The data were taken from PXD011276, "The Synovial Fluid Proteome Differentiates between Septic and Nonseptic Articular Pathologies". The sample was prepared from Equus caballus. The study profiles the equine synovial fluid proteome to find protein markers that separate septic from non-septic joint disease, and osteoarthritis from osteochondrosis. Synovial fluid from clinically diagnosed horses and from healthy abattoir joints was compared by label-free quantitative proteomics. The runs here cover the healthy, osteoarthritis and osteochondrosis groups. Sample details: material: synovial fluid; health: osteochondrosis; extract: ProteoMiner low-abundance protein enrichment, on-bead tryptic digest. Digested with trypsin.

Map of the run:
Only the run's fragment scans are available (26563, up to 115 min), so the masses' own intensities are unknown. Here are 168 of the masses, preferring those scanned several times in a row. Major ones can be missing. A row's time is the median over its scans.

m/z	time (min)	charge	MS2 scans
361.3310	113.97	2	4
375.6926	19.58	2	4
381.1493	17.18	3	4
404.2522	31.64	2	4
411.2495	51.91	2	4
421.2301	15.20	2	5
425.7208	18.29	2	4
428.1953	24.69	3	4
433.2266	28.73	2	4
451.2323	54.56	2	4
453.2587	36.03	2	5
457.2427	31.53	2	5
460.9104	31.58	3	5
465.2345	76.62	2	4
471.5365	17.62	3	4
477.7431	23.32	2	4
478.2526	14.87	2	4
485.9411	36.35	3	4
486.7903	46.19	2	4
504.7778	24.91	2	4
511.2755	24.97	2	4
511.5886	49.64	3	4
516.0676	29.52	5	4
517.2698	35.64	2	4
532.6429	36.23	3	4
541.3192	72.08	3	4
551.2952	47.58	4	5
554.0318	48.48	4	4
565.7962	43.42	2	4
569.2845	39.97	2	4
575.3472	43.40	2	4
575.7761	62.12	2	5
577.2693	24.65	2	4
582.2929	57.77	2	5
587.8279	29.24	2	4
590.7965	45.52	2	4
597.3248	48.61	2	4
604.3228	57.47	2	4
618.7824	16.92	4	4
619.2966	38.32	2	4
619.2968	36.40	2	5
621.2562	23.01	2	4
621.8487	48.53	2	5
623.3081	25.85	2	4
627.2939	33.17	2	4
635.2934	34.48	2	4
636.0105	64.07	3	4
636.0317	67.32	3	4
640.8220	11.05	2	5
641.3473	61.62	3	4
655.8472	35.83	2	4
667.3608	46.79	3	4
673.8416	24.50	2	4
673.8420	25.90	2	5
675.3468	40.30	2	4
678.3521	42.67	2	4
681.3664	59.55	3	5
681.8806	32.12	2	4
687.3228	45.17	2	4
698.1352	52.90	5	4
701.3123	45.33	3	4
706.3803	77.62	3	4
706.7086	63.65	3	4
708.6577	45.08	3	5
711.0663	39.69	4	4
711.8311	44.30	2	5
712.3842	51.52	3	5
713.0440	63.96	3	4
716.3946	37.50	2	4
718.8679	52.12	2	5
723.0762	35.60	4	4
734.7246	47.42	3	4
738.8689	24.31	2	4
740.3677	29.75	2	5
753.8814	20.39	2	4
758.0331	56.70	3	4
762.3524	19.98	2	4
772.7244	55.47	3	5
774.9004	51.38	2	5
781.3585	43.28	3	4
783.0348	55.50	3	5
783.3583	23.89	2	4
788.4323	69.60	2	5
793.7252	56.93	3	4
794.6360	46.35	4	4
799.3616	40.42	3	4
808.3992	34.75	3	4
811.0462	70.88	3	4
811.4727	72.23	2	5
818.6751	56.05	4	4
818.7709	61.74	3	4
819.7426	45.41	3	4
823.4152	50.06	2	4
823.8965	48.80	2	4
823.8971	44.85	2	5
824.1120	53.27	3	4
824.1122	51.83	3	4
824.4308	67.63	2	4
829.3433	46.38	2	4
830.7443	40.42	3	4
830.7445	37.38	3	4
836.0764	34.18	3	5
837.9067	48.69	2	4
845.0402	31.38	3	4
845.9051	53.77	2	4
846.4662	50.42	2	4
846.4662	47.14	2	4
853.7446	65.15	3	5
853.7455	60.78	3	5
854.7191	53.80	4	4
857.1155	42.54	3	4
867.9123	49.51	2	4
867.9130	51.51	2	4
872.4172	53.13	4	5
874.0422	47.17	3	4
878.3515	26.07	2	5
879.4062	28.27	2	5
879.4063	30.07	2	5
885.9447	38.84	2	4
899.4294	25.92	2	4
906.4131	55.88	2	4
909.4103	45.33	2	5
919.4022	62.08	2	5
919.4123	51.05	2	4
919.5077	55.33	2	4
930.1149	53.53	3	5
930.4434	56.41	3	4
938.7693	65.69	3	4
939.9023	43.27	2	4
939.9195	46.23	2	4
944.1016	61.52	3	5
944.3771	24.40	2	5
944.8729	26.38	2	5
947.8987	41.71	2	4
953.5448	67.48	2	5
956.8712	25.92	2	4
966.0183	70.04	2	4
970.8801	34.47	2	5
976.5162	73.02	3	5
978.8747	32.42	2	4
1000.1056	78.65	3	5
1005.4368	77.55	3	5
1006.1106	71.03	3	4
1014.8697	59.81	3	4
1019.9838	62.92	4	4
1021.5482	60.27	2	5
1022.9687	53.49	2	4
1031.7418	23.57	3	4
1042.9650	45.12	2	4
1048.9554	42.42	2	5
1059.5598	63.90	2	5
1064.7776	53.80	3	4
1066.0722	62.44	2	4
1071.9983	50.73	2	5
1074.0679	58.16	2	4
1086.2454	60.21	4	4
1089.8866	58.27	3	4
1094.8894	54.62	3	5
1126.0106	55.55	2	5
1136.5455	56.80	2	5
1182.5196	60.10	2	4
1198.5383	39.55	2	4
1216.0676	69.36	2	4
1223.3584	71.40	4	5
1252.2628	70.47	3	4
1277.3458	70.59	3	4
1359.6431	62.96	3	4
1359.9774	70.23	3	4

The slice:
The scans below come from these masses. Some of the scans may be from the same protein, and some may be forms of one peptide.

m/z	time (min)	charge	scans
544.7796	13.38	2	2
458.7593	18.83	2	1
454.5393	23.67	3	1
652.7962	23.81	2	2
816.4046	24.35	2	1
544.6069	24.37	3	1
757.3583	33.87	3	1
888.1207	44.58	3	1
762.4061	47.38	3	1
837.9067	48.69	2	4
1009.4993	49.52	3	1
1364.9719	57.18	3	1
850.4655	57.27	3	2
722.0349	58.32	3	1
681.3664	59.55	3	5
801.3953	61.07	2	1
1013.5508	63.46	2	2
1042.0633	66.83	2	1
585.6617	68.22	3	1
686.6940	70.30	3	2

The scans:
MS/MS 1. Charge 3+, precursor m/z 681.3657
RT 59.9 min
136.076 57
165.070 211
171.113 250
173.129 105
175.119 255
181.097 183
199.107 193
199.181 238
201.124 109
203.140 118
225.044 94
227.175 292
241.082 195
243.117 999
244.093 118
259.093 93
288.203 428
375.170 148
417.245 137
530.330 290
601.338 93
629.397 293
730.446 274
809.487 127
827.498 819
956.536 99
Proposed sequence: ILLM(ox)NLNEEEPTVLELR
Assignment confidence: very high, 99%
Peak assignments:
827.498,y7
288.203,y2
629.397,y5
227.175,b2
530.330,y4
730.446,y6
175.119,y1
171.113,internal PT-CO
199.181,a2
241.082,internal EE-H2O
199.107,internal PT
181.097,internal PT-H2O
375.170,internal LM(ox)N
417.245,y3
809.487,y7-H2O
244.093,internal NE
201.124,internal TV
173.129,internal TV-CO
956.536,y8
601.338,b5
259.093,internal EE

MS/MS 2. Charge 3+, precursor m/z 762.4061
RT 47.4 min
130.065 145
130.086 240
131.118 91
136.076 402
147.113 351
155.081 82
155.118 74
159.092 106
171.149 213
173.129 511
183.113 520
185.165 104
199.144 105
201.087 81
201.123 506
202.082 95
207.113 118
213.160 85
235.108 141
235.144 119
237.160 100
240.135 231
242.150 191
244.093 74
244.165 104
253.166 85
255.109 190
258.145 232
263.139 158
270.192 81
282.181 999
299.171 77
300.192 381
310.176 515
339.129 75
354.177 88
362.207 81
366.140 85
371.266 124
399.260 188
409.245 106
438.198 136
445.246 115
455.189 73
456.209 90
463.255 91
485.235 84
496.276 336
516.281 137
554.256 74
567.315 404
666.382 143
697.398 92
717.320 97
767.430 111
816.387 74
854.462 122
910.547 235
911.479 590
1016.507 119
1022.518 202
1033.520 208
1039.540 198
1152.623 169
Proposed sequence: VTVVYAENGTVLQGSTVASVYK
Assignment confidence: very high, 99%
Peak assignments:
282.181,b3-H2O
911.479,y9
183.113,b2-H2O
310.176,y2
173.129,a2
201.123,b2
567.315,y5
136.076,immonium Y
300.192,b3
147.113,y1
496.276,y4
130.086,y1-NH3
258.145,internal GTV
240.135,internal GTV-H2O
171.149,internal VV-CO
1022.518,y10-NH3
1039.540,y10
242.150,internal LQ
399.260,b4
1152.623,y11
263.139,internal VY
666.382,y6
235.108,internal YA
371.266,a4
854.462,y8
235.144,internal VY-CO
1016.507,b10-H2O
207.113,internal YA-CO
767.430,y7
409.245,y3
199.144,internal VV
185.165,internal VL-CO
463.255,internal TVVY
213.160,internal VL
362.207,internal VVY
201.087,internal AE
299.171,internal LQG
244.093,internal EN

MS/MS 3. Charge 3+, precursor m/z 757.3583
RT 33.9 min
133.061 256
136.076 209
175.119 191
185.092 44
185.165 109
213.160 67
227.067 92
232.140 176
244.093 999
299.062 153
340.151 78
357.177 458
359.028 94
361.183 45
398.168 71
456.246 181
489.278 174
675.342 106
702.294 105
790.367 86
Proposed sequence: DQLVIPDGQEEQQDADKEGR
Assignment confidence: high, 90%
Peak assignments:
244.093,b2
357.177,b3
175.119,y1
456.246,b4
232.140,y2
489.278,y4
185.165,internal LV-CO
675.342,y6
227.067,b2-NH3
790.367,y7
340.151,b3-NH3
398.168,internal PDGQ
213.160,internal LV
361.183,y3

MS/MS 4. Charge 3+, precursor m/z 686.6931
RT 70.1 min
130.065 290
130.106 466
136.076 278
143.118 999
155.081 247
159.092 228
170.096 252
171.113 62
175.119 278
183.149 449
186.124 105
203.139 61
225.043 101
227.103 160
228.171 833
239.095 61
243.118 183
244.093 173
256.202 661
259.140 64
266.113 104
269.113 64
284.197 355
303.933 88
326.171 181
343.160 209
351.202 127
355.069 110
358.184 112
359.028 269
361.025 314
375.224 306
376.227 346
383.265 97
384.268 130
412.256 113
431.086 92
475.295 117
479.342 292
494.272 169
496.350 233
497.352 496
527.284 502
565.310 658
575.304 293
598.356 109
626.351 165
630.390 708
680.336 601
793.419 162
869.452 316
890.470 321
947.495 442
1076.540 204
Proposed sequence: (cam)-LIQDVWGIEGPIDAAFTR
Assignment confidence: high, 90%
Peak assignments:
143.118,a1
256.202,a2
565.310,y5
680.336,y6
527.284,b4
947.495,y9
284.197,b2
890.470,y8
869.452,b7
175.119,y1
155.081,internal GP
159.092,immonium W
343.160,internal QDV
1076.540,y10
326.171,internal PID
244.093,internal QD
494.272,y4
626.351,b5
793.419,y7
412.256,b3
598.356,a5
259.140,y2-NH3
171.113,b1

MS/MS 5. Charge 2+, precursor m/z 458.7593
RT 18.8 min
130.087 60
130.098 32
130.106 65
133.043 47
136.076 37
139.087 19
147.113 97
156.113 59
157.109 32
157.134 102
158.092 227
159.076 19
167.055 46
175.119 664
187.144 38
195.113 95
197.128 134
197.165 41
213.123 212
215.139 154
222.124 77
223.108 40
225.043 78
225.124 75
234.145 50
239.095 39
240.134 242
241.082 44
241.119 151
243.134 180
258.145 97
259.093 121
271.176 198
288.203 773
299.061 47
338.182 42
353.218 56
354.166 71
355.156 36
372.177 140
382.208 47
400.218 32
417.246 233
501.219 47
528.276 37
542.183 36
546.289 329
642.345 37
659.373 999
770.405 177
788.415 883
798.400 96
Proposed sequence: KELEELR
Assignment confidence: high, 90%
Peak assignments:
659.373,y5
788.415,y6
288.203,y2
175.119,y1
546.289,y4
240.134,b2-H2O
417.246,y3
158.092,y1-NH3
271.176,y2-NH3
243.134,internal EL
770.405,y6-H2O
215.139,internal EL-CO
241.119,b2-NH3
372.177,internal ELE
259.093,internal EE
258.145,b2
225.124,internal EL-H2O
354.166,internal ELE-H2O
353.218,b3-H2O
501.219,internal ELEE
241.082,internal EE-H2O
642.345,y5-NH3
528.276,y4-H2O
400.218,y3-NH3
157.109,y1-H2O

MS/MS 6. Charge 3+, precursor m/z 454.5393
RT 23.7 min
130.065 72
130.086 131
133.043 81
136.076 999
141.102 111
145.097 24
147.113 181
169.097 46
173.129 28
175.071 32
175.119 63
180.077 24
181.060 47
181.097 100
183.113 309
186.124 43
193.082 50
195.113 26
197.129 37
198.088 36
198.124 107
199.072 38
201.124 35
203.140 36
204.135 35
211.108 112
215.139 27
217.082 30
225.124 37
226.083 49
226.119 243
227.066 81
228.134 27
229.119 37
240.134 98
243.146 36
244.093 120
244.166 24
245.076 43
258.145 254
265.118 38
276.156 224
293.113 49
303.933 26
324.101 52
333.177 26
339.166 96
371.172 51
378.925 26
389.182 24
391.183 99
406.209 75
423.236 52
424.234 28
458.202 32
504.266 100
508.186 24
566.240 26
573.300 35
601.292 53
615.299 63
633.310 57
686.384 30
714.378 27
Proposed sequence: (cam)-GKYC(cam)YELDEK
Assignment confidence: moderate, 70%
Peak assignments:
136.076,immonium Y
258.145,y2-H2O
226.119,b2-NH3
276.156,y2
147.113,y1
130.086,y1-NH3
504.266,y4
391.183,y3
227.066,internal DE-H2O
133.043,immonium C(cam)
406.209,b3
615.299,y5-H2O
633.310,y5
324.101,internal YC(cam)
293.113,internal YE
245.076,internal DE
265.118,internal YE-CO
229.119,internal LD
243.146,b2
201.124,internal LD-CO
217.082,internal DE-CO
566.240,b4
389.182,b3-NH3

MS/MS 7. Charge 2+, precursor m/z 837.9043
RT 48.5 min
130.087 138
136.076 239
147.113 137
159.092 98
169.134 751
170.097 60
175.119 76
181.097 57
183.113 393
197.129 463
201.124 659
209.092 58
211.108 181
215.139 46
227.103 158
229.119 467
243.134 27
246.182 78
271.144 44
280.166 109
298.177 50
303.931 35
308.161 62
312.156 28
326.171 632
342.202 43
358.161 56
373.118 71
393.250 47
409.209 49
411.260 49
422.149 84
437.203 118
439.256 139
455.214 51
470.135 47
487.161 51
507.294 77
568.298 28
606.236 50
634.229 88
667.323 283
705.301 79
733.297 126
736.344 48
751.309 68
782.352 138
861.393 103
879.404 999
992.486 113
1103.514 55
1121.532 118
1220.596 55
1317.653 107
Proposed sequence: EVEPVELPN(deam)C(cam)NFVK
Assignment confidence: very high, 99%
Peak assignments:
879.404,y7
169.134,internal PV-CO
201.124,a2
326.171,internal VEP
229.119,b2
197.129,internal PV
667.323,y5
211.108,b2-H2O
227.103,internal EP
439.256,internal PVEL
130.087,y1-NH3
782.352,y6
147.113,y1
733.297,internal PN(deam)C(cam)NFV
1121.532,y9
437.203,b4-H2O
992.486,y8
1317.653,y11
634.229,internal PN(deam)C(cam)NF
422.149,internal C(cam)NF
246.182,y2
507.294,y4
373.118,internal PN(deam)C(cam)
308.161,internal VEP-H2O
209.092,internal EP-H2O
358.161,b3
1220.596,y10
1103.514,y9-H2O
487.161,internal PN(deam)C(cam)N
455.214,b4
393.250,y3
215.139,internal EL-CO
342.202,internal VEL
243.134,internal EL

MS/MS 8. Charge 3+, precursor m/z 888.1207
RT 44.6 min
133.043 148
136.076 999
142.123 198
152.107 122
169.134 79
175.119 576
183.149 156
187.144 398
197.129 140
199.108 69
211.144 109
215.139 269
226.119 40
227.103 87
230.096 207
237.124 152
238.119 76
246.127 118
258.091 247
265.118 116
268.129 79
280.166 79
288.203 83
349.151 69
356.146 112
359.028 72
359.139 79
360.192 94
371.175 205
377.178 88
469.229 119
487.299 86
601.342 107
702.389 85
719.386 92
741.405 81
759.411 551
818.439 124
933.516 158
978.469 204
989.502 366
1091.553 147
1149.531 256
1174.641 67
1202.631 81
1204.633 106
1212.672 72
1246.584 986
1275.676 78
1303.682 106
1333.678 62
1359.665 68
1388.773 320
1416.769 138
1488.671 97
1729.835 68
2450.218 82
Proposed sequence: LTYGQTLRPIC(cam)LPC(cam)TEGTNQALR
Assignment confidence: very high, 99%
Peak assignments:
136.076,immonium Y
1246.584,y11
175.119,y1
759.411,y7
187.144,a2
989.502,y9
1388.773,a12
215.139,b2
1149.531,y10
258.091,internal PC(cam)
230.096,internal PC(cam)-CO
371.175,internal PIC(cam)
933.516,b8
183.149,internal PI-CO
237.124,internal TY-CO
133.043,immonium C(cam)
197.129,b2-H2O
1416.769,b12
265.118,internal TY
211.144,internal PI
601.342,y5
1303.682,b11
360.192,b3-H2O
487.299,y4
702.389,y6
288.203,y2
741.405,y7-H2O
359.139,internal PC(cam)T
349.151,internal YGQ
1729.835,y15
1359.665,y12

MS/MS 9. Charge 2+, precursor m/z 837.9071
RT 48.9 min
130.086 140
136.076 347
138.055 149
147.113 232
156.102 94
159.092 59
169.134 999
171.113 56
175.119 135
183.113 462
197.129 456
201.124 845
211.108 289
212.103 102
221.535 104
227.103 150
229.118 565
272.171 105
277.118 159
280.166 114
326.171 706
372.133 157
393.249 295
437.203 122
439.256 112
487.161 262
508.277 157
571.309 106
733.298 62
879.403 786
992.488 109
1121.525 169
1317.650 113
The same precursor as scan 7 and at about the same time. A modification may sit on another residue here, which would move the fragments between the two sites. Recurring here: scan 7's b2, y1, y3, y7, y8, y9 and y11.
Proposed sequence: EVEPVELPNC(cam)N(deam)FVK
Assignment confidence: high, 95%
Peak assignments:
169.134,internal PV-CO
201.124,a2
879.403,y7
326.171,internal VEP
229.118,b2
197.129,internal PV
393.249,y3
211.108,b2-H2O
487.161,internal PNC(cam)N(deam)
147.113,y1
1121.525,y9
372.133,internal PNC(cam)
508.277,y4
227.103,internal EP
130.086,y1-NH3
437.203,b4-H2O
1317.650,y11
439.256,internal PVEL
992.488,y8
212.103,internal PN
733.298,internal PNC(cam)N(deam)FV

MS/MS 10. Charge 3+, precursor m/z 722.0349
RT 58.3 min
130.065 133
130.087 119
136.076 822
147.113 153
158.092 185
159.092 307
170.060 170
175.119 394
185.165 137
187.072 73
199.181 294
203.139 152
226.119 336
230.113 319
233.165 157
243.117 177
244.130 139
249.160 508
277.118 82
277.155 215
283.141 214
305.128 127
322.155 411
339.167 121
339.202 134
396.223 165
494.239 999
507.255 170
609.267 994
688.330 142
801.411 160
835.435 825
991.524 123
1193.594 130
Proposed sequence: LYEGPQLVADSGVIIDTSMR
Assignment confidence: high, 90%
Peak assignments:
494.239,y4
609.267,y5
835.435,y7
136.076,immonium Y
249.160,a2
175.119,y1
226.119,internal PQ
277.155,b2
283.141,internal GPQ
158.092,y1-NH3
396.223,internal GPQL
801.411,b7
688.330,b6
244.130,internal SGV
339.202,internal PQL
1193.594,y11
991.524,y9
187.072,internal EG

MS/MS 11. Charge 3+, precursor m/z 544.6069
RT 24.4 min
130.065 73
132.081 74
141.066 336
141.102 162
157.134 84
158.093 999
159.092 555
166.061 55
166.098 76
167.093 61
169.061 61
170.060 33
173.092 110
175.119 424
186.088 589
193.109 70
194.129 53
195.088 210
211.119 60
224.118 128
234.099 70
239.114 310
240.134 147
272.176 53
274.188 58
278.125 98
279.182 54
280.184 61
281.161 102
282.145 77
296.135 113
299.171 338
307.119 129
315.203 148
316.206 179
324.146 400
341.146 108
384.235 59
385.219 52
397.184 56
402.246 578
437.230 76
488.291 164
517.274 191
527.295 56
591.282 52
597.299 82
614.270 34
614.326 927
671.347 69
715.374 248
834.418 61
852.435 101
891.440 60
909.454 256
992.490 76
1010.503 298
Proposed sequence: NALWHTGHTPDQVR
Assignment confidence: very high, 99%
Peak assignments:
158.093,a2
614.326,y5
186.088,b2
402.246,y3
159.092,immonium W
175.119,y1
324.146,internal WH
299.171,b3
239.114,internal HT
1010.503,y9
909.454,y8
715.374,y6
195.088,internal GH
517.274,y4
296.135,internal HTG
341.146,internal PDQ
281.161,b3-H2O
852.435,y7
278.125,internal HTG-H2O
597.299,y5-NH3
282.145,b3-NH3
992.490,y9-H2O
437.230,internal LWH
167.093,internal GH-CO
169.061,b2-NH3
834.418,y7-H2O
891.440,y8-H2O
211.119,internal HT-CO
384.235,y3-H2O
274.188,y2
397.184,internal TGHT
385.219,y3-NH3

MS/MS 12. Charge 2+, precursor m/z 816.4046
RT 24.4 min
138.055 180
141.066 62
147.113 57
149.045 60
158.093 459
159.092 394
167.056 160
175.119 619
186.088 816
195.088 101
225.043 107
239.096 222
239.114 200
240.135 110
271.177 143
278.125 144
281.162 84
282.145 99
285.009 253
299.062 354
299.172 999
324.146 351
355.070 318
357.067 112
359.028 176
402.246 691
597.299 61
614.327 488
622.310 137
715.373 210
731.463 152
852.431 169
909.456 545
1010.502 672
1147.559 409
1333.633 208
The same neutral mass as scan 11, in a different charge state and at about the same time. Shared peaks include scan 11's b3, y1, y3, y5, y6, y7, y8 and y9.
Proposed sequence: NALWHTGHTPDQVR
Assignment confidence: very high, 99%
Peak assignments:
299.172,b3
186.088,b2
402.246,y3
1010.502,y9
175.119,y1
909.456,y8
614.327,y5
158.093,a2
1147.559,y10
159.092,immonium W
324.146,internal WH
715.373,y6
1333.633,y11
239.114,internal HT
852.431,y7
271.177,a3
622.310,b5
195.088,internal GH
282.145,b3-NH3
281.162,b3-H2O
597.299,y5-NH3

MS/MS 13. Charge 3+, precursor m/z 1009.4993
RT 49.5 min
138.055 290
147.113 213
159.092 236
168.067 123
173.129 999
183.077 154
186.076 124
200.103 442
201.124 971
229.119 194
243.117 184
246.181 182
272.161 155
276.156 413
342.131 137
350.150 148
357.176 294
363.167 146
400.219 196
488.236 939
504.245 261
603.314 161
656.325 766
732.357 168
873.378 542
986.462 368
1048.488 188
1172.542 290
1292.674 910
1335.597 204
Proposed sequence: (pyro)-QVDTVRPPYPRSIAQYWLGC(cam)PAPDEK
Assignment confidence: high, 90%
Peak assignments:
173.129,internal TV-CO
201.124,internal TV
488.236,y4
1292.674,b11
656.325,y6
873.378,y8
200.103,internal AQ
276.156,y2
986.462,y9
1172.542,y10
159.092,immonium W
147.113,y1
1335.597,y11
400.219,internal SIAQ
272.161,internal SIA
350.150,internal YW
363.167,internal AQY
342.131,internal PDE

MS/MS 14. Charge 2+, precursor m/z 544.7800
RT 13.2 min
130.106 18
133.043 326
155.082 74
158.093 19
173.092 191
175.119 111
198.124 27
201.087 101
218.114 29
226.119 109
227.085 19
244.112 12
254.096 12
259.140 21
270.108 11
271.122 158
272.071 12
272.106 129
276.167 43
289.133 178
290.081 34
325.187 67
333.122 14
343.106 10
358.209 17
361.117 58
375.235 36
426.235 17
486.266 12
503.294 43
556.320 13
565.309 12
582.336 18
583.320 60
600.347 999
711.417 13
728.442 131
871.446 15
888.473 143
Proposed sequence: AEC(cam)KPQVTR
Assignment confidence: very high, 99%
Peak assignments:
600.347,y5
133.043,immonium C(cam)
173.092,a2
289.133,internal C(cam)K
888.473,y7
728.442,y6
175.119,y1
226.119,internal PQ
201.087,b2
325.187,internal PQV
583.320,y5-NH3
361.117,b3
503.294,y4
276.167,y2
375.235,y3
290.081,internal EC(cam)
198.124,internal PQ-CO
259.140,y2-NH3
158.093,y1-NH3
582.336,y5-H2O
426.235,internal PQVT
358.209,y3-NH3
871.446,y7-NH3
333.122,a3
711.417,y6-NH3
272.071,internal EC(cam)-H2O
486.266,y4-NH3
343.106,b3-H2O

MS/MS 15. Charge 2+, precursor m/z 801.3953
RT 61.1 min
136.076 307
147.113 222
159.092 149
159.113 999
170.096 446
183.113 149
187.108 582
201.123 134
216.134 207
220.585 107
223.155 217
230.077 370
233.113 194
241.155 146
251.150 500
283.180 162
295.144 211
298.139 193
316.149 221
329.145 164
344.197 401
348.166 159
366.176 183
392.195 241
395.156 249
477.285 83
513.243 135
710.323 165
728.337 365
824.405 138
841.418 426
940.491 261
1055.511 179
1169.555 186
Proposed sequence: HLDFNTLVDNISVD
Assignment confidence: very high, 99%
Peak assignments:
251.150,b2
841.418,b7
728.337,b6
940.491,b8
223.155,a2
233.113,y2
1169.555,b10
366.176,b3
1055.511,b9
710.323,b6-H2O
329.145,internal VDN
348.166,b3-H2O
824.405,b7-NH3
513.243,b4

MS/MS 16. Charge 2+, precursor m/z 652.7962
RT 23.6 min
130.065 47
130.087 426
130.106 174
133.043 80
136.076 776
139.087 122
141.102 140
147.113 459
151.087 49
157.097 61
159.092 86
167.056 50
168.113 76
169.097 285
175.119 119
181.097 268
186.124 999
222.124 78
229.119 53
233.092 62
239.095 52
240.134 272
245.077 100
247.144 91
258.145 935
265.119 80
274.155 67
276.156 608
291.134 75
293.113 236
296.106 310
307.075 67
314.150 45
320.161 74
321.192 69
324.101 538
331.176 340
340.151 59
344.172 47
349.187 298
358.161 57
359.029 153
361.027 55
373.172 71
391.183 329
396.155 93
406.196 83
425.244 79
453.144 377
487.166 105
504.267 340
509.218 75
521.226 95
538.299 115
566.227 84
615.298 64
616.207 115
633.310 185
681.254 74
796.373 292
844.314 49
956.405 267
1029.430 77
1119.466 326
Proposed sequence: GKYC(cam)YELDEK
Assignment confidence: very high, 99%
Peak assignments:
186.124,b2
258.145,y2-H2O
136.076,immonium Y
276.156,y2
324.101,internal YC(cam)
147.113,y1
130.087,y1-NH3
453.144,internal C(cam)YE
331.176,b3-H2O
504.267,y4
391.183,y3
1119.466,y8
296.106,internal YC(cam)-CO
349.187,b3
796.373,y6
169.097,b2-NH3
956.405,y7
293.113,internal YE
633.310,y5
616.207,internal YC(cam)YE
487.166,internal YC(cam)Y
245.077,internal DE
521.226,internal YELD
566.227,internal C(cam)YEL
406.196,internal YEL
265.119,internal YE-CO
133.043,immonium C(cam)
1029.430,b8
168.113,b2-H2O
509.218,b4
373.172,y3-H2O
321.192,a3
615.298,y5-H2O
340.151,internal ELD-H2O
358.161,internal ELD
229.119,internal LD

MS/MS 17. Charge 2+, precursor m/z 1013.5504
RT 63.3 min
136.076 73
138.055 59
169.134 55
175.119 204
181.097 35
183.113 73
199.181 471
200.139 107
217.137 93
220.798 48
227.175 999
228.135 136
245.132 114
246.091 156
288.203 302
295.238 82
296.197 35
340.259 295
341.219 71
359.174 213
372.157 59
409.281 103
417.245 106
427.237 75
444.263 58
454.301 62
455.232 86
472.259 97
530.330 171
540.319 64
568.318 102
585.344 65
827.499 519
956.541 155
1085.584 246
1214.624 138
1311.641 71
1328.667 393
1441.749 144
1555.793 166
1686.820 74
Relative to scan 1, this peptide measures about 15.99 Da lighter. Recurring here: scan 1's b2, y1, y2, y3, y4, y7 and y8. Shifted by that mass: that scan's b5 to 585.344.
Proposed sequence: ILLMNLNEEEPTVLELR
Assignment confidence: very high, 99%
Peak assignments:
227.175,b2
827.499,y7
199.181,a2
1328.667,y11
288.203,y2
340.259,b3
1085.584,y9
359.174,internal LMN
175.119,y1
530.330,y4
1555.793,y13
246.091,internal MN
956.541,y8
1441.749,y12
1214.624,y10
228.135,internal NL
245.132,internal LM
200.139,internal NL-CO
417.245,y3
568.318,b5-NH3
472.259,internal LLMN
217.137,internal LM-CO
1686.820,y14
1311.641,y11-NH3
585.344,b5

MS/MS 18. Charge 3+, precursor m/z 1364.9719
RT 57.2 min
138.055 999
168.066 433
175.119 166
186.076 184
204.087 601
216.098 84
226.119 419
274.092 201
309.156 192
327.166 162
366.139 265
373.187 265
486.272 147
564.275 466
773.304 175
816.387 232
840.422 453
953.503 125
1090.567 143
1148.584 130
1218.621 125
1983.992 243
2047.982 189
Proposed sequence: DTSSGGTGQPQFISQDWPGVPTQVDAAM(ox)AGHIYISGSASR
Assignment confidence: low, 60%
Peak assignments:
564.275,y6
840.422,y8
373.187,internal PQF
1983.992,y20-CH4SO
309.156,internal PTQ-H2O
2047.982,y20
773.304,b9-H2O
175.119,y1
327.166,internal PTQ
486.272,internal PQFI
1090.567,y10
953.503,y9
1218.621,y12
216.098,internal GGT

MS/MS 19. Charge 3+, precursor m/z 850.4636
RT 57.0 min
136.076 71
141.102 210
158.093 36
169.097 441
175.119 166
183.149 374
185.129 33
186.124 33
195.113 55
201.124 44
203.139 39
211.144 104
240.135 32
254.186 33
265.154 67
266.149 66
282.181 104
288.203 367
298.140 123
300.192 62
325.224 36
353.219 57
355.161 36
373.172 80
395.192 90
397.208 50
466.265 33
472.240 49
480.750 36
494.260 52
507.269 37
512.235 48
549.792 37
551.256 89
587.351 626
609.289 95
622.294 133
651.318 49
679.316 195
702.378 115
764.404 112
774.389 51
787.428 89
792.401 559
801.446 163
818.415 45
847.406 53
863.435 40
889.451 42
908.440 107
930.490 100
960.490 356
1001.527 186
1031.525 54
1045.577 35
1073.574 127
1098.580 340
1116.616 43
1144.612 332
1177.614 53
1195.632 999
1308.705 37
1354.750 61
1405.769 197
Proposed sequence: LGDQHAGLPALAPIPPAEVDGLEIR
Assignment confidence: very high, 99%
Peak assignments:
1195.632,y11
587.351,y5
792.401,b8
169.097,internal PA
183.149,internal LP-CO
288.203,y2
960.490,b10
1098.580,y10
1144.612,b12
141.102,internal PA-CO
1405.769,y13
679.316,b7
1001.527,y9
175.119,y1
801.446,y7
622.294,b6
1073.574,b11
298.140,internal PAE
702.378,y6
764.404,a8
282.181,internal LPA
211.144,internal LP
930.490,y8
609.289,internal PPAEVD
395.192,internal PPAE
551.256,b5
266.149,internal PPA
1354.750,b14
353.219,internal PALA
195.113,internal PP
1177.614,y11-H2O
494.260,internal PPAEV
774.389,b8-H2O
397.208,internal PAEV
472.240,b10-NH3 2+
651.318,a7
512.235,internal PAEVD
1116.616,a12
889.451,b9
1308.705,y12
549.792,y10 2+
158.093,y1-NH3
480.750,b10 2+
1045.577,a11
185.129,internal AL

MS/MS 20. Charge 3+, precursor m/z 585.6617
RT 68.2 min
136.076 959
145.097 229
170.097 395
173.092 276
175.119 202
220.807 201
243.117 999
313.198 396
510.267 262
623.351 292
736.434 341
Proposed sequence: TALLTAGDIYLLSTFR
Assignment confidence: high, 90%
Peak assignments:
136.076,immonium Y
736.434,y6
623.351,y5
173.092,b2
510.267,y4
145.097,a2
175.119,y1

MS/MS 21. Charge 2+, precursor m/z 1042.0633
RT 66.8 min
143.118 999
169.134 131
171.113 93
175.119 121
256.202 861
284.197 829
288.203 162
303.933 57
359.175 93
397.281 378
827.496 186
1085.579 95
Proposed sequence: (cam)-ILLMNLNEEEPTVLELR
Assignment confidence: low, 40%
Peak assignments:
143.118,a1
256.202,a2
284.197,b2
397.281,b3
827.496,y7
288.203,y2
175.119,y1
1085.579,y9
171.113,b1
359.175,internal LMN

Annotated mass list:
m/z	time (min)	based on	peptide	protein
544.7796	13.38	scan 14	AEC(cam)KPQVTR	VTN
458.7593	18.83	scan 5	KELEELR	-
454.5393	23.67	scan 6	(cam)-GKYC(cam)YELDEK (uncertain)	VTN, if the peptide is right
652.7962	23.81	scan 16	GKYC(cam)YELDEK	VTN
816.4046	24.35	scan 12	NALWHTGHTPDQVR	THBS3
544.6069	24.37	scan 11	NALWHTGHTPDQVR	THBS3
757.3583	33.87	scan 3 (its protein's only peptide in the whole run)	DQLVIPDGQEEQQDADKEGR	GOLM1 (rests on one peptide)
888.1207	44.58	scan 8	LTYGQTLRPIC(cam)LPC(cam)TEGTNQALR	CFB
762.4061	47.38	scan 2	VTVVYAENGTVLQGSTVASVYK	PON1
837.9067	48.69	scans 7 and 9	EVEPVELPN(deam)C(cam)NFVK	PON1
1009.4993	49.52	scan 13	(pyro)-QVDTVRPPYPRSIAQYWLGC(cam)PAPDEK	VTN
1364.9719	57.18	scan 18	DTSSGGTGQPQFISQDWPGVPTQVDAAM(ox)AGHIYISGSASR (uncertain)	VTN, if the peptide is right
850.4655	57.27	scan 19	LGDQHAGLPALAPIPPAEVDGLEIR	THBS3
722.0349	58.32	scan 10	LYEGPQLVADSGVIIDTSMR	THBS3
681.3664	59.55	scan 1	ILLM(ox)NLNEEEPTVLELR	PON1
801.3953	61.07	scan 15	HLDFNTLVDNISVD	PON1
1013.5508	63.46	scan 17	ILLMNLNEEEPTVLELR	PON1
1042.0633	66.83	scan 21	(cam)-ILLMNLNEEEPTVLELR (only a guess)	PON1, if the peptide is right
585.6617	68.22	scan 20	TALLTAGDIYLLSTFR	THBS3
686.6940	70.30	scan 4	(cam)-LIQDVWGIEGPIDAAFTR	VTN

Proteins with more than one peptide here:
- Scans 1, 2, 7, 9, 15 and 17: 4 peptides of Paraoxonase (PON1, A0A9L0T0M3). These scans cover residues 33-46, 85-101, 261-274 and 317-338 of its 355 residues. Scan 21 may belong here too.
- Scans 4, 13, 14 and 16: 4 peptides of Vitronectin (VTN, F6V881). These scans cover residues 56-64, 181-190, 199-216 and 460-485 of its 485 residues. Scans 6 and 18 may belong here too.
- Scans 10, 11, 12, 19 and 20: 4 peptides of Thrombospondin 3 (THBS3, F6S9T1). These scans cover residues 48-63, 147-171, 821-834 and 868-887 of its 930 residues.